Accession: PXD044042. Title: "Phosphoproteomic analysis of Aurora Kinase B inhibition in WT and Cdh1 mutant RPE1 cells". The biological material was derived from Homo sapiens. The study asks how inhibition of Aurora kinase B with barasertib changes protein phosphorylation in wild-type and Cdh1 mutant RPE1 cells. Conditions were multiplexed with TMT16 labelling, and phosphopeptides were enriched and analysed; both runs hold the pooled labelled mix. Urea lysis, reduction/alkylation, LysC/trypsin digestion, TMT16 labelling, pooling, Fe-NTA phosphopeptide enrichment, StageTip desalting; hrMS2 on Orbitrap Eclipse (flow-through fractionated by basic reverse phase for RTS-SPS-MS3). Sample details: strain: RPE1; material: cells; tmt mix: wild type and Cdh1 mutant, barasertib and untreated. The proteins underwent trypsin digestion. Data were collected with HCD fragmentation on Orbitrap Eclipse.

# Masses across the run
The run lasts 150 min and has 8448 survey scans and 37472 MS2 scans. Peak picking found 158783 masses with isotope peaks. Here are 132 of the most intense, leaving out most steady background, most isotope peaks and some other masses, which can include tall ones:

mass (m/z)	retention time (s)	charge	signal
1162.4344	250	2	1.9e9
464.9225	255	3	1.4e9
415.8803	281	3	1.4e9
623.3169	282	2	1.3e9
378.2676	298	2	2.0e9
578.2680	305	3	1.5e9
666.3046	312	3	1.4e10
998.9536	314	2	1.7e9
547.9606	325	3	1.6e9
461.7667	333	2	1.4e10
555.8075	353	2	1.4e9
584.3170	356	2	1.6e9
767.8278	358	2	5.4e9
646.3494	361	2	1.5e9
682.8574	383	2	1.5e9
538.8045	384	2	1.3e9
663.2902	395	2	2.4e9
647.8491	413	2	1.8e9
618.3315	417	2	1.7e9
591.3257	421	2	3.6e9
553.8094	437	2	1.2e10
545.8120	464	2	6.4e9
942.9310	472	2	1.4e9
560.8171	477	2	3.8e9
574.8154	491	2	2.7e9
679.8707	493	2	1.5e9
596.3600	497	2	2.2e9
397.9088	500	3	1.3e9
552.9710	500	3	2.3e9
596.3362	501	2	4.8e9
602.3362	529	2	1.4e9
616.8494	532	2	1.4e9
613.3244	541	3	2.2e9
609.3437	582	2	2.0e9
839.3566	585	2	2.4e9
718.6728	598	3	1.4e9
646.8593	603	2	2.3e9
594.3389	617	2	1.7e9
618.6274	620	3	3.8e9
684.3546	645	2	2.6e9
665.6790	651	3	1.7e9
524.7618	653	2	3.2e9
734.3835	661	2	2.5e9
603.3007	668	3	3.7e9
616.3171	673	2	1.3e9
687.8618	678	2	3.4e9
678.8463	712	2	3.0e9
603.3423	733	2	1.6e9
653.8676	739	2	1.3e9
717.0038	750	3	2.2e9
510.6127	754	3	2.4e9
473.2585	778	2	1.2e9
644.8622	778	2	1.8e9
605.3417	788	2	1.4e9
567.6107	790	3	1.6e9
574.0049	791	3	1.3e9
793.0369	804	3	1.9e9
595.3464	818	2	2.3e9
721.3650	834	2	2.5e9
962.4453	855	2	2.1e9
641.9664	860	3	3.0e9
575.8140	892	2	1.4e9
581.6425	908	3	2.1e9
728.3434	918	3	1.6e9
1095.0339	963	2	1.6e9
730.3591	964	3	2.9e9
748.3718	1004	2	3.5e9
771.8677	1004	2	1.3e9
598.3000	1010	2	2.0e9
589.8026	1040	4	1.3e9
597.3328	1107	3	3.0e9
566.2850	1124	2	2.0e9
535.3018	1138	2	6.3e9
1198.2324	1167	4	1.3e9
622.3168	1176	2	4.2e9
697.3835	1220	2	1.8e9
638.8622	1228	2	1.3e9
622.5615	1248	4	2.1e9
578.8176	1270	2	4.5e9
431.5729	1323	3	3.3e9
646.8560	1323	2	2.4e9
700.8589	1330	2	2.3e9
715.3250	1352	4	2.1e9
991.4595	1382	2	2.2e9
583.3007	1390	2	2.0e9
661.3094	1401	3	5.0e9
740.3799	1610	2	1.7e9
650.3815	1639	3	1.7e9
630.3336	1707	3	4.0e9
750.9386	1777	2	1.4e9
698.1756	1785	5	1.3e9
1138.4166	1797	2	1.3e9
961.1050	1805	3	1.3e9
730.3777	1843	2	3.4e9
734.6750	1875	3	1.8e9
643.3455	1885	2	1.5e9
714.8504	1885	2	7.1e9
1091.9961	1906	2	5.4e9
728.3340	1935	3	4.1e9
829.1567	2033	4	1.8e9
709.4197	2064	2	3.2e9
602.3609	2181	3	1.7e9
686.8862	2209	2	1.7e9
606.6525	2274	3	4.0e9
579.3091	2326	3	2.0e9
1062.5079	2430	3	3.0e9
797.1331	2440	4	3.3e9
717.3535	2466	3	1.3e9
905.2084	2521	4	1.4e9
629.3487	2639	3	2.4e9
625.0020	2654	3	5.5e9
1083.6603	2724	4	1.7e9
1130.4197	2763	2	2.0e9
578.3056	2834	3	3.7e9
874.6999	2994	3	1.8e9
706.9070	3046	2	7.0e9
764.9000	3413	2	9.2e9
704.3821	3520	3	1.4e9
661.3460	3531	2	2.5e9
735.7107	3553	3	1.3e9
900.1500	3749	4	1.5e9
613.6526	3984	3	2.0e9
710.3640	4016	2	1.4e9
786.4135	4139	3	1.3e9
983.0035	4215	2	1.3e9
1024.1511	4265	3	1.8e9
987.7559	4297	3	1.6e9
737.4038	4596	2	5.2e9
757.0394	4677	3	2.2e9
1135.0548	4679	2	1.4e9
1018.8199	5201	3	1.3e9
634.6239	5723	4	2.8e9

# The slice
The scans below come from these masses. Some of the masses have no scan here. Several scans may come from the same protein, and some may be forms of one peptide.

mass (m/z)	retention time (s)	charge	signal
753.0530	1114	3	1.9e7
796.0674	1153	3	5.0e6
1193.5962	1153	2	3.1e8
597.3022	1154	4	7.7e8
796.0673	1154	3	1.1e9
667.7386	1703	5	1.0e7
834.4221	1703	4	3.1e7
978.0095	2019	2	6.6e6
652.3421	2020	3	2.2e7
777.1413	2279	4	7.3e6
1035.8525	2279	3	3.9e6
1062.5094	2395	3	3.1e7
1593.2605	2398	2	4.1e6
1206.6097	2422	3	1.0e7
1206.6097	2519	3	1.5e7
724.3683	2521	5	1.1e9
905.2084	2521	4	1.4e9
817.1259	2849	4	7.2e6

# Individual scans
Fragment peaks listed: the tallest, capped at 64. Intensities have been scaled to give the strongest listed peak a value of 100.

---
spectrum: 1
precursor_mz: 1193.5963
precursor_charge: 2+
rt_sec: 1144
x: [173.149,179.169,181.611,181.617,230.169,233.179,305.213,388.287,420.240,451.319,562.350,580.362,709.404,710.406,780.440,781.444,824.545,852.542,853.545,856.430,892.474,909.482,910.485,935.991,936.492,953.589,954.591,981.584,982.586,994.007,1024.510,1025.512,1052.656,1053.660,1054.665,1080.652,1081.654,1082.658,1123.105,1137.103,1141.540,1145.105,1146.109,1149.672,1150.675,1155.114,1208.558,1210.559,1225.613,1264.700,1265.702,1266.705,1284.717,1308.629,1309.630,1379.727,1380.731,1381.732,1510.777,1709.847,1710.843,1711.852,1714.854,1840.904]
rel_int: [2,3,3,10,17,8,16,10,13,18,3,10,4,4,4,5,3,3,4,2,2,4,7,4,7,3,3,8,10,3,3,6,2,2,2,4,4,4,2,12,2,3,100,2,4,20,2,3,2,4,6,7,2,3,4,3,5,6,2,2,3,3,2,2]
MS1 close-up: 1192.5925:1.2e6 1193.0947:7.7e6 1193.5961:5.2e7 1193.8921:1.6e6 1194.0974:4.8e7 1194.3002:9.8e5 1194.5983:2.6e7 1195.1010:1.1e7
Marked peaks: 305.213 is tag ion, 420.240 is b1, 451.319 is y1, 562.350 is y2-H2O, 580.362 is y2, 709.404 is y3, 780.440 is y4, 824.545 is a2, 852.542 is b2, 909.482 is y5, 953.589 is a3, 954.591 is a3 isotope, 981.584 is b3, 982.586 is b3 isotope, 1024.510 is y6, 1052.656 is a4, 1053.660 is a4 isotope, 1054.665 is a4 2nd isotope, 1080.652 is b4, 1081.654 is b4 isotope, 1082.658 is b4 2nd isotope, 1149.672 is b5-H3PO4, 1208.558 is y8-H3PO4, 1264.700 is b6-H3PO4, 1265.702 is b6-H3PO4 isotope, 1266.705 is b6-H3PO4 2nd isotope, 1379.727 is b7-H3PO4
Putative peptide: (tmtpro)-DK(tmtpro)EVS(ph)DDEAEEK(tmtpro) - very high

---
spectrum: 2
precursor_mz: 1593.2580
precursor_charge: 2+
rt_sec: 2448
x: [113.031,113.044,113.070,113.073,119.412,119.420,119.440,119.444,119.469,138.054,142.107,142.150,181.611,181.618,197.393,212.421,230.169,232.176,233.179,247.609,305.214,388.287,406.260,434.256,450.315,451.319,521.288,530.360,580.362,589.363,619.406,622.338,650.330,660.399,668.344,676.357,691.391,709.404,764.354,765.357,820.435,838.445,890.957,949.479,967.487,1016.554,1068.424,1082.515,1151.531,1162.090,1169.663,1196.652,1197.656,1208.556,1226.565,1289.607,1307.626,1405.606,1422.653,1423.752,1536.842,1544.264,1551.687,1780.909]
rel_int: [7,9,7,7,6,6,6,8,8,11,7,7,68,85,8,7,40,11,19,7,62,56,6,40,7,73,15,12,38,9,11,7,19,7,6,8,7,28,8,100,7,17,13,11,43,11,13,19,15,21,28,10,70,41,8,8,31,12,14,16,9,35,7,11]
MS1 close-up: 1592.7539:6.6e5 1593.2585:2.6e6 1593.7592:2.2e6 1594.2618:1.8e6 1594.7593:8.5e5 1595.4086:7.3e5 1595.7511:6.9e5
Marked peaks: 305.214 is tag ion, 406.260 is a1, 434.256 is b1, 451.319 is y1, 521.288 is b2, 530.360 is int(K(tmtpro)P), 580.362 is y2, 622.338 is a3, 650.330 is b3, 691.391 is y3-H2O, 709.404 is y3, 765.357 is b4, 820.435 is y4-H2O, 838.445 is y4, 890.957 is b10 2+, 949.479 is y5-H2O, 967.487 is y5, 1082.515 is y6, 1151.531 is y7-H3PO4, 1162.090 is y15-H3PO4 2+, 1169.663 is a5, 1197.656 is b5, 1208.556 is y8-H3PO4, 1307.626 is y9-H3PO4, 1405.606 is y9, 1422.653 is y10-H3PO4, 1423.752 is b7, 1536.842 is b8, 1544.264 is precursor-H3PO4 2+, 1551.687 is y11-H3PO4, 1780.909 is b10
Putative peptide: (tmtpro)-ESEDK(tmtpro)PEIEDVGS(ph)DEEEEK(tmtpro) - very high

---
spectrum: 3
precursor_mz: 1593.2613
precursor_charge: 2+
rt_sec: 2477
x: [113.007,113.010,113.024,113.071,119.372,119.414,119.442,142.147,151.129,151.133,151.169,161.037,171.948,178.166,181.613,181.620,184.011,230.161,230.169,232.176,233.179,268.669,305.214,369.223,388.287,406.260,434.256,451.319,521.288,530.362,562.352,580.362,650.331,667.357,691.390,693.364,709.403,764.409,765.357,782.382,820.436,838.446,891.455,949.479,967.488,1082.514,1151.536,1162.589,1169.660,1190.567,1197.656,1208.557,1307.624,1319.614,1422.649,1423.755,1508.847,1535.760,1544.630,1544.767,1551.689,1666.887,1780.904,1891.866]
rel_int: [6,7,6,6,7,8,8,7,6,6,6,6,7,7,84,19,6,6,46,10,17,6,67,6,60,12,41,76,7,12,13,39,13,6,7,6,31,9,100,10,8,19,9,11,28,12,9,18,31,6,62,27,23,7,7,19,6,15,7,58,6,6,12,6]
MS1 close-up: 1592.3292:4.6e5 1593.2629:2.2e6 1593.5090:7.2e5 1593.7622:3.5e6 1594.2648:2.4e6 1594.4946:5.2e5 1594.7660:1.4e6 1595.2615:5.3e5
Same precursor as scan 2 and at about the same time. Recurring here: scan 2's b7, b10, y1, y2, y3, y4, y5 and y6.
Marked peaks: 305.214 is tag ion, 406.260 is a1, 434.256 is b1, 451.319 is y1, 521.288 is b2, 530.362 is int(K(tmtpro)P), 562.352 is y2-H2O, 580.362 is y2, 650.331 is b3, 691.390 is y3-H2O, 709.403 is y3, 764.409 is int(SEDK(tmtpro)), 765.357 is b4, 820.436 is y4-H2O, 838.446 is y4, 949.479 is y5-H2O, 967.488 is y5, 1082.514 is y6, 1151.536 is y7-H3PO4, 1169.660 is a5, 1197.656 is b5, 1208.557 is y8-H3PO4, 1307.624 is y9-H3PO4, 1422.649 is y10-H3PO4, 1423.755 is b7, 1551.689 is y11-H3PO4, 1780.904 is b10
Putative peptide: (tmtpro)-ESEDK(tmtpro)PEIEDVGS(ph)DEEEEK(tmtpro) - very high

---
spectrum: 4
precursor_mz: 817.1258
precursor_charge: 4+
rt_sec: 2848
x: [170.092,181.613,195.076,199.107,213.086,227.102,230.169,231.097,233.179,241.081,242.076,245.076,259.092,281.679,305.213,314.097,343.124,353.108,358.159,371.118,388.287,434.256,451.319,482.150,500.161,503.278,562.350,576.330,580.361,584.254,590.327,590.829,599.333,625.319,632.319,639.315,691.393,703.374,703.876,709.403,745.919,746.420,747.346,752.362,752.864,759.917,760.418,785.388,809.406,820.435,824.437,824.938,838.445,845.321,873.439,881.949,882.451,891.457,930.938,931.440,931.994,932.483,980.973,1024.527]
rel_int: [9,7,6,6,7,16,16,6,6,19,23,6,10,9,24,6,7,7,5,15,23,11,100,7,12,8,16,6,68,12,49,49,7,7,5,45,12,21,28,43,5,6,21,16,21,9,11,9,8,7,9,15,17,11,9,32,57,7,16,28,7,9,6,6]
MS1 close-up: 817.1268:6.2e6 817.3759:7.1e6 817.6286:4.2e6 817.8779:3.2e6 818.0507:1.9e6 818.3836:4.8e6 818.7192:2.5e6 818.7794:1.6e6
Against scan 3, this peptide measures about 79.97 Da heavier. Recurring here: scan 3's b1, y1, y2, y3 and y4. Moved by the same mass: that scan's b4 to 845.321.
Marked peaks: 199.107 is int(PE-CO), 227.102 is int(PE), 231.097 is int(EE-CO), 241.081 is int(EE-H2O), 245.076 is int(ED), 259.092 is int(EE), 281.679 is y2-H2O 2+, 305.213 is tag ion, 358.159 is int(IED), 434.256 is b1, 451.319 is y1, 503.278 is b2-H3PO4, 562.350 is y2-H2O, 580.361 is y2, 584.254 is int(PEIED), 590.327 is b5-H3PO4 2+, 590.829 is b5-H3PO4 2+ isotope, 632.319 is b3-H3PO4, 639.315 is b5 2+, 691.393 is y3-H2O, 703.374 is b7-H3PO4 2+, 703.876 is b7-H3PO4 2+ isotope, 709.403 is y3, 747.346 is b4-H3PO4, 752.362 is b7 2+, 752.864 is b7 2+ isotope, 759.917 is b8-H3PO4 2+, 760.418 is b8-H3PO4 2+ isotope, 820.435 is y4-H2O, 824.437 is b9-H3PO4 2+, 824.938 is b9-H3PO4 2+ isotope, 838.445 is y4, 845.321 is b4, 881.949 is b10-H3PO4 2+, 882.451 is b10-H3PO4 2+ isotope, 930.938 is b10 2+, 931.440 is b10 2+ isotope
Putative peptide: (tmtpro)-ES(ph)EDK(tmtpro)PEIEDVGS(ph)DEEEEK(tmtpro) - very high

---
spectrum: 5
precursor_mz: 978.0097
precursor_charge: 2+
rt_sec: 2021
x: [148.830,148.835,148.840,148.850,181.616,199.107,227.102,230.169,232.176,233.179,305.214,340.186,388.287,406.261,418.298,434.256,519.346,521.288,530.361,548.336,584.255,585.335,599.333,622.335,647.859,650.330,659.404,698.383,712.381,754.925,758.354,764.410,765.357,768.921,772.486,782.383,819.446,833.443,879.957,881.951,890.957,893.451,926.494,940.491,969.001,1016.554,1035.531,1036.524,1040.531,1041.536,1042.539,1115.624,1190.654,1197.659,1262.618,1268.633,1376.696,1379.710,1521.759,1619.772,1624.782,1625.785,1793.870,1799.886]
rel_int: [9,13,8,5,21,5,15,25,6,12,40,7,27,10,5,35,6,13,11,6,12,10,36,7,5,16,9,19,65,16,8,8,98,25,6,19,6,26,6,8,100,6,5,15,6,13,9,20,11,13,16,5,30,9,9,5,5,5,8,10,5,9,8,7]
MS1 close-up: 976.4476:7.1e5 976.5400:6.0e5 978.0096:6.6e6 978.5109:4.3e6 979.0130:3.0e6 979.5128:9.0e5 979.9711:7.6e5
Against scan 2, this peptide measures about 1230.50 Da lighter. The peaks in common include that scan's b1, b2, b3, b4, b5 and b10 2+.
Marked peaks: 199.107 is int(PE-CO), 227.102 is int(PE), 305.214 is tag ion, 340.186 is int(PEI), 406.261 is a1, 434.256 is b1, 521.288 is b2, 530.361 is int(K(tmtpro)P), 548.336 is int(DK(tmtpro)), 584.255 is int(PEIED), 622.335 is a3, 647.859 is b6 2+, 650.330 is b3, 659.404 is int(K(tmtpro)PE), 712.381 is b7 2+, 758.354 is y7, 764.410 is int(SEDK(tmtpro)), 765.357 is b4, 768.921 is b8 2+, 772.486 is int(K(tmtpro)PEI), 833.443 is b9 2+, 881.951 is b10-H2O 2+, 890.957 is b10 2+, 940.491 is b11 2+, 969.001 is precursor-H2O 2+, 1190.654 is y8, 1197.659 is b5, 1521.759 is y11
Putative peptide: (tmtpro)-ESEDK(tmtpro)PEIEDVG - very high

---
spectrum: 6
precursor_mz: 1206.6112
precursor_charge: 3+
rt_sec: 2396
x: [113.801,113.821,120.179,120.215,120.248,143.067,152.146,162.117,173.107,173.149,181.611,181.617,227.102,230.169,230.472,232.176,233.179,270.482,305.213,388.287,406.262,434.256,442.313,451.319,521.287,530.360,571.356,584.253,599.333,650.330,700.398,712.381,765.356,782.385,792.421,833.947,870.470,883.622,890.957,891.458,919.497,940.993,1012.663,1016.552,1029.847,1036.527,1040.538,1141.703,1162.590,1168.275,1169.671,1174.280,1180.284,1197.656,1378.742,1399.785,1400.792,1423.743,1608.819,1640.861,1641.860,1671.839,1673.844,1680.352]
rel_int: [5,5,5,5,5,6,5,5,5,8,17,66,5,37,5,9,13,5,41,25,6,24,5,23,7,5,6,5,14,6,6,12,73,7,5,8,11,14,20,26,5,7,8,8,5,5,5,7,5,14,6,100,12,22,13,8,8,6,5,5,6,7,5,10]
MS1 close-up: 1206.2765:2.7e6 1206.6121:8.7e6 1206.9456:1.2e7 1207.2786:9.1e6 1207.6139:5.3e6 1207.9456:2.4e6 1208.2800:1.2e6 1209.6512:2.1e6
Against scan 4, the neutral mass is about 352.34 Da heavier. Shared peaks include scan 4's b1 and y1. Moved by the same mass: that scan's b4 to 1197.656 (b5 here).
Marked peaks: 305.213 is tag ion, 406.262 is a1, 434.256 is b1, 442.313 is y2 2+, 451.319 is y1, 521.287 is b2, 571.356 is y4 2+, 584.253 is int(PEIED), 599.333 is b5 2+, 650.330 is b3, 700.398 is y6 2+, 712.381 is b7 2+, 765.356 is b4, 792.421 is y8-H3PO4 2+, 870.470 is y10-H3PO4 2+, 883.622 is y2, 890.957 is b10 2+, 891.458 is b10 2+ isotope, 1012.663 is y3, 1141.703 is y4, 1197.656 is b5, 1399.785 is y6, 1400.792 is y6 isotope, 1423.743 is b7, 1640.861 is y9-H3PO4, 1641.860 is y9-H3PO4 isotope
Putative peptide: (tmtpro)-ESEDK(tmtpro)PEIEDVGS(ph)DEEEEK(tmtpro)K(tmtpro) - very high

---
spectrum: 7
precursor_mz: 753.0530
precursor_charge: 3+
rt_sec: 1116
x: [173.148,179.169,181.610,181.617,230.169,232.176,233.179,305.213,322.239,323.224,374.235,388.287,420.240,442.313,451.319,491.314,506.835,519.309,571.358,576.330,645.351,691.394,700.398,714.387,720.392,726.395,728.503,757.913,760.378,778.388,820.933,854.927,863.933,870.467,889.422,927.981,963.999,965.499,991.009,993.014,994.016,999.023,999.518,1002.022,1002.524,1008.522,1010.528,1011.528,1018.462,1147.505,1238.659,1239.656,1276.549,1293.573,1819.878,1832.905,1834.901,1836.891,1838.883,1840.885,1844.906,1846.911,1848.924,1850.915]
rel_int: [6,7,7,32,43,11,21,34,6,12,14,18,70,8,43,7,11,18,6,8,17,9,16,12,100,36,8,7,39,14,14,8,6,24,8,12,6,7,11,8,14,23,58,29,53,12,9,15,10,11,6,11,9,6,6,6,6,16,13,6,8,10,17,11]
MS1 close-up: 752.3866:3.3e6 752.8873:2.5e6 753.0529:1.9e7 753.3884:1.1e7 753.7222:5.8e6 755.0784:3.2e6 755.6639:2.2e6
Compared with scan 6, the neutral mass is about 1360.67 Da lighter. The peaks in common include scan 6's y1, y2 2+, y4 2+ and y6 2+.
Marked peaks: 305.213 is tag ion, 420.240 is b1, 442.313 is y2 2+, 451.319 is y1, 491.314 is a2, 506.835 is y3 2+, 519.309 is b2, 571.358 is y4 2+, 576.330 is b3, 645.351 is b4-H3PO4, 691.394 is y6-H2O 2+, 700.398 is y6 2+, 720.392 is precursor-H3PO4 3+, 757.913 is y7 2+, 760.378 is b5-H3PO4, 820.933 is y9-H3PO4 2+, 854.927 is b10-H3PO4 2+, 870.467 is y10-H3PO4 2+, 889.422 is b6-H3PO4, 1018.462 is b7-H3PO4, 1147.505 is b8-H3PO4, 1276.549 is b9-H3PO4, 1819.878 is y10-H2O
Putative peptide: (tmtpro)-DVGS(ph)DEEEEK(tmtpro)K(tmtpro) - very high

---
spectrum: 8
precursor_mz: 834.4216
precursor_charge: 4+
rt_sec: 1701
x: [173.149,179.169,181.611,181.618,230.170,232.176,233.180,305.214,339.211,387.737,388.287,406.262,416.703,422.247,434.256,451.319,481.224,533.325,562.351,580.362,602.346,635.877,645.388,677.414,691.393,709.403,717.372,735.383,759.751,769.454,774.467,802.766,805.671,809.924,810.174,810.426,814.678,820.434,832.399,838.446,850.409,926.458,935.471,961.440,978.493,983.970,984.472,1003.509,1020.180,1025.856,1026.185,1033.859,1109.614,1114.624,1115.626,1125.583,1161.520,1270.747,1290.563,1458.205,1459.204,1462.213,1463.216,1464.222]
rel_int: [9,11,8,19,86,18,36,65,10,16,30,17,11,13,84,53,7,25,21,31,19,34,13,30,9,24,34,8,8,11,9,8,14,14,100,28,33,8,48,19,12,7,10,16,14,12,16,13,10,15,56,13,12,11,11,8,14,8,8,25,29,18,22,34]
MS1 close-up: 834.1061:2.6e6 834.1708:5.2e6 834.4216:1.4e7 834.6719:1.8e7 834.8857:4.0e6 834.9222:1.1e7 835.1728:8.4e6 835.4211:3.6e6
Marked peaks: 305.214 is tag ion, 406.262 is a1, 434.256 is b1, 451.319 is y1, 533.325 is b2, 562.351 is y2-H2O, 580.362 is y2, 602.346 is b3-H3PO4, 635.877 is y5 2+, 691.393 is y3-H2O, 709.403 is y3, 717.372 is b4-H3PO4, 809.924 is precursor-H3PO4 4+, 820.434 is y4-H2O, 832.399 is b5-H3PO4, 838.446 is y4, 926.458 is b11-H3PO4 2+, 961.440 is b6-H3PO4, 983.970 is b12-H3PO4 2+, 984.472 is b12-H3PO4 2+ isotope, 1161.520 is b8-H3PO4, 1270.747 is y5, 1290.563 is b9-H3PO4
Putative peptide: (tmtpro)-EVS(ph)DDEAEEK(tmtpro)EDK(tmtpro)EEEK(tmtpro) - very high

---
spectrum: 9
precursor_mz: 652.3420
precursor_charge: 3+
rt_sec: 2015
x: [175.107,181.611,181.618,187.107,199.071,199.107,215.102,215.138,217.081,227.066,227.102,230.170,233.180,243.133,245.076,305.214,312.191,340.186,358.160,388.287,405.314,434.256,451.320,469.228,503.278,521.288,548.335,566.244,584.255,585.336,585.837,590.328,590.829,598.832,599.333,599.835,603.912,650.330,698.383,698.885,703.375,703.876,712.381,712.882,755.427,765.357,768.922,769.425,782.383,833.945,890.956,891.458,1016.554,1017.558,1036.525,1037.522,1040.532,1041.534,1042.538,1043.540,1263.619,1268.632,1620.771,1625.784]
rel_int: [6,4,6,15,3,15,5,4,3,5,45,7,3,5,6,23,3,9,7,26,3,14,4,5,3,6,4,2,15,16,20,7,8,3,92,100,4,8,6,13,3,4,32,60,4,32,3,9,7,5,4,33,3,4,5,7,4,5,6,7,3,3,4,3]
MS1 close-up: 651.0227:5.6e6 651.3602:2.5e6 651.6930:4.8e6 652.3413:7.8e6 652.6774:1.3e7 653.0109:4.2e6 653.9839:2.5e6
The same neutral mass as scan 5, at another charge and at about the same time. Shared peaks include scan 5's b1, b2, b3, b4, b7 2+, b8 2+ and b10 2+.
Marked peaks: 175.107 is y2, 305.214 is tag ion, 340.186 is int(PEI), 358.160 is int(IED), 434.256 is b1, 469.228 is int(PEIE), 503.278 is b2-H2O, 521.288 is b2, 584.255 is int(PEIED), 590.328 is b5-H2O 2+, 590.829 is b5-H2O 2+ isotope, 599.333 is b5 2+, 599.835 is b5 2+ isotope, 650.330 is b3, 703.375 is b7-H2O 2+, 703.876 is b7-H2O 2+ isotope, 712.381 is b7 2+, 765.357 is b4, 768.922 is b8 2+, 890.956 is b10 2+
Putative peptide: (tmtpro)-ESEDK(tmtpro)PEIEDVG - very high

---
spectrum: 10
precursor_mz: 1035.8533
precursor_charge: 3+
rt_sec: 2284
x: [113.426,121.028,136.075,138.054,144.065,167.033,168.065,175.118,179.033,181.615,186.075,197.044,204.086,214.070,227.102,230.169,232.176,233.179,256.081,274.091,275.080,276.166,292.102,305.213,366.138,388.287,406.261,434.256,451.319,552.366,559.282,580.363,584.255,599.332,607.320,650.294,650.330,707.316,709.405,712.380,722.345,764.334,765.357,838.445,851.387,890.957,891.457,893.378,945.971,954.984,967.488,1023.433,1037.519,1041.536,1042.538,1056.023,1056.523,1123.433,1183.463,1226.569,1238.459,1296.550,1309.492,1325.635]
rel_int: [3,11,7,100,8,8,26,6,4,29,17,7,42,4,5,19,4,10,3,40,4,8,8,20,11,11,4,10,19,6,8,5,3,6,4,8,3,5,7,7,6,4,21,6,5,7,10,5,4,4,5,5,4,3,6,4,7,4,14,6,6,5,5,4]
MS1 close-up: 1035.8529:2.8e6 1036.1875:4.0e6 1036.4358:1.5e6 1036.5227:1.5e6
Against scan 2, the neutral mass is about 79.96 Da lighter. Shared peaks include scan 2's b3, b4, b10 2+, y1, y2, y3, y4 and y5. Shifted by that mass: scan 2's y9 to 1325.635.
Marked peaks: 305.213 is tag ion, 406.261 is a1, 434.256 is b1, 451.319 is y1, 580.363 is y2, 599.332 is b5 2+, 650.330 is b3, 709.405 is y3, 712.380 is b7 2+, 765.357 is b4, 838.445 is y4, 890.957 is b10 2+, 891.457 is b10 2+ isotope, 967.488 is y5, 1226.569 is y8, 1325.635 is y9
Putative peptide: (tmtpro)-ESEDK(tmtpro)PEIEDVGSDEEEEK(tmtpro) - very high

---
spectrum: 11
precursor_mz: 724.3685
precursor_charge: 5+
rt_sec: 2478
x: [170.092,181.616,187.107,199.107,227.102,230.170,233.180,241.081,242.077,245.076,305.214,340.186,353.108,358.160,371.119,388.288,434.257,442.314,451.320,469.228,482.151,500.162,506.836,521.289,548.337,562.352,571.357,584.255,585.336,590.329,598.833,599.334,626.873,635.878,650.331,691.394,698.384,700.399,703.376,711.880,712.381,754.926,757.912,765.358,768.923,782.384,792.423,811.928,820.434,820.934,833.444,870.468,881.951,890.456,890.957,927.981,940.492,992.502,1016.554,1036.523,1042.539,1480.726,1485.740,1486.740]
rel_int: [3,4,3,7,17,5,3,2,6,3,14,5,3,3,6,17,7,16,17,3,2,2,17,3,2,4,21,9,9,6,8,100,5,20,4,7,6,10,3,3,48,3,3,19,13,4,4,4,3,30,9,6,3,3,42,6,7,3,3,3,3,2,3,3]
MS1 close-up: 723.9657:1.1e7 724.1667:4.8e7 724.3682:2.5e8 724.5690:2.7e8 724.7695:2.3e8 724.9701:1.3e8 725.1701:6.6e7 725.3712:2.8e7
Same neutral mass as scan 6, at another charge. Shared peaks include scan 6's b4, b5 2+, b7 2+, b10 2+, y1, y2 2+, y4 2+ and y6 2+.
Marked peaks: 199.107 is int(PE-CO), 227.102 is int(PE), 245.076 is int(ED), 305.214 is tag ion, 340.186 is int(PEI), 358.160 is int(IED), 434.257 is b1, 442.314 is y2 2+, 451.320 is y1, 469.228 is int(PEIE), 506.836 is y3 2+, 521.289 is b2, 548.337 is int(DK(tmtpro)), 562.352 is y4-H2O 2+, 571.357 is y4 2+, 584.255 is int(PEIED), 590.329 is b5-H2O 2+, 599.334 is b5 2+, 626.873 is y5-H2O 2+, 635.878 is y5 2+, 650.331 is b3, 691.394 is y6-H2O 2+, 700.399 is y6 2+, 703.376 is b7-H2O 2+, 712.381 is b7 2+, 757.912 is y7 2+, 765.358 is b4, 768.923 is b8 2+, 792.423 is y8-H3PO4 2+, 820.434 is int(EEEK(tmtpro)), 820.934 is y9-H3PO4 2+, 833.444 is b9 2+, 870.468 is y10-H3PO4 2+, 881.951 is b10-H2O 2+, 890.957 is b10 2+, 927.981 is y11-H3PO4 2+, 940.492 is b11 2+, 992.502 is y12-H3PO4 2+
Putative peptide: (tmtpro)-ESEDK(tmtpro)PEIEDVGS(ph)DEEEEK(tmtpro)K(tmtpro) - very high

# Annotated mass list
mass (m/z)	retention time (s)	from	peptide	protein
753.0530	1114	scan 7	(tmtpro)-DVGS(ph)DEEEEK(tmtpro)K(tmtpro)	HSP90AA1 (or a close relative)
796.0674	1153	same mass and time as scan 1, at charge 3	(tmtpro)-DK(tmtpro)EVS(ph)DDEAEEK(tmtpro)	HSP90AA1
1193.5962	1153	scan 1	(tmtpro)-DK(tmtpro)EVS(ph)DDEAEEK(tmtpro)	HSP90AA1
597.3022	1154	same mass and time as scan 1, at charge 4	(tmtpro)-DK(tmtpro)EVS(ph)DDEAEEK(tmtpro)	HSP90AA1
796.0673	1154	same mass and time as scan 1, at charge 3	(tmtpro)-DK(tmtpro)EVS(ph)DDEAEEK(tmtpro)	HSP90AA1
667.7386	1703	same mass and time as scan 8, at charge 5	(tmtpro)-EVS(ph)DDEAEEK(tmtpro)EDK(tmtpro)EEEK(tmtpro)	HSP90AA1
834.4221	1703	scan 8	(tmtpro)-EVS(ph)DDEAEEK(tmtpro)EDK(tmtpro)EEEK(tmtpro)	HSP90AA1
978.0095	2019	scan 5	(tmtpro)-ESEDK(tmtpro)PEIEDVG	HSP90AA1
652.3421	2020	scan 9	(tmtpro)-ESEDK(tmtpro)PEIEDVG	HSP90AA1
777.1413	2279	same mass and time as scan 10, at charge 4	(tmtpro)-ESEDK(tmtpro)PEIEDVGSDEEEEK(tmtpro)	HSP90AA1
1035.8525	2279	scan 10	(tmtpro)-ESEDK(tmtpro)PEIEDVGSDEEEEK(tmtpro)	HSP90AA1
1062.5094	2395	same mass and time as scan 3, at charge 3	(tmtpro)-ESEDK(tmtpro)PEIEDVGS(ph)DEEEEK(tmtpro)	HSP90AA1
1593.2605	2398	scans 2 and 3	(tmtpro)-ESEDK(tmtpro)PEIEDVGS(ph)DEEEEK(tmtpro)	HSP90AA1
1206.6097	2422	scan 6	(tmtpro)-ESEDK(tmtpro)PEIEDVGS(ph)DEEEEK(tmtpro)K(tmtpro)	HSP90AA1
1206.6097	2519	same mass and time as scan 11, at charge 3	(tmtpro)-ESEDK(tmtpro)PEIEDVGS(ph)DEEEEK(tmtpro)K(tmtpro)	HSP90AA1
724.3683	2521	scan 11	(tmtpro)-ESEDK(tmtpro)PEIEDVGS(ph)DEEEEK(tmtpro)K(tmtpro)	HSP90AA1
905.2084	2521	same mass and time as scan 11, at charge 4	(tmtpro)-ESEDK(tmtpro)PEIEDVGS(ph)DEEEEK(tmtpro)K(tmtpro)	HSP90AA1
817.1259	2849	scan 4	(tmtpro)-ES(ph)EDK(tmtpro)PEIEDVGS(ph)DEEEEK(tmtpro)	HSP90AA1

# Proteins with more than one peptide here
- Scans 1, 2, 3, 4, 5, 6, 7, 8, 9, 10 and 11: 6 peptides of Heat shock protein HSP 90-alpha (HSP90AA1, P07900). These scans cover residues 227-245 and 251-270 of its 732 residues. 1 of the peptides could also come from a close relative.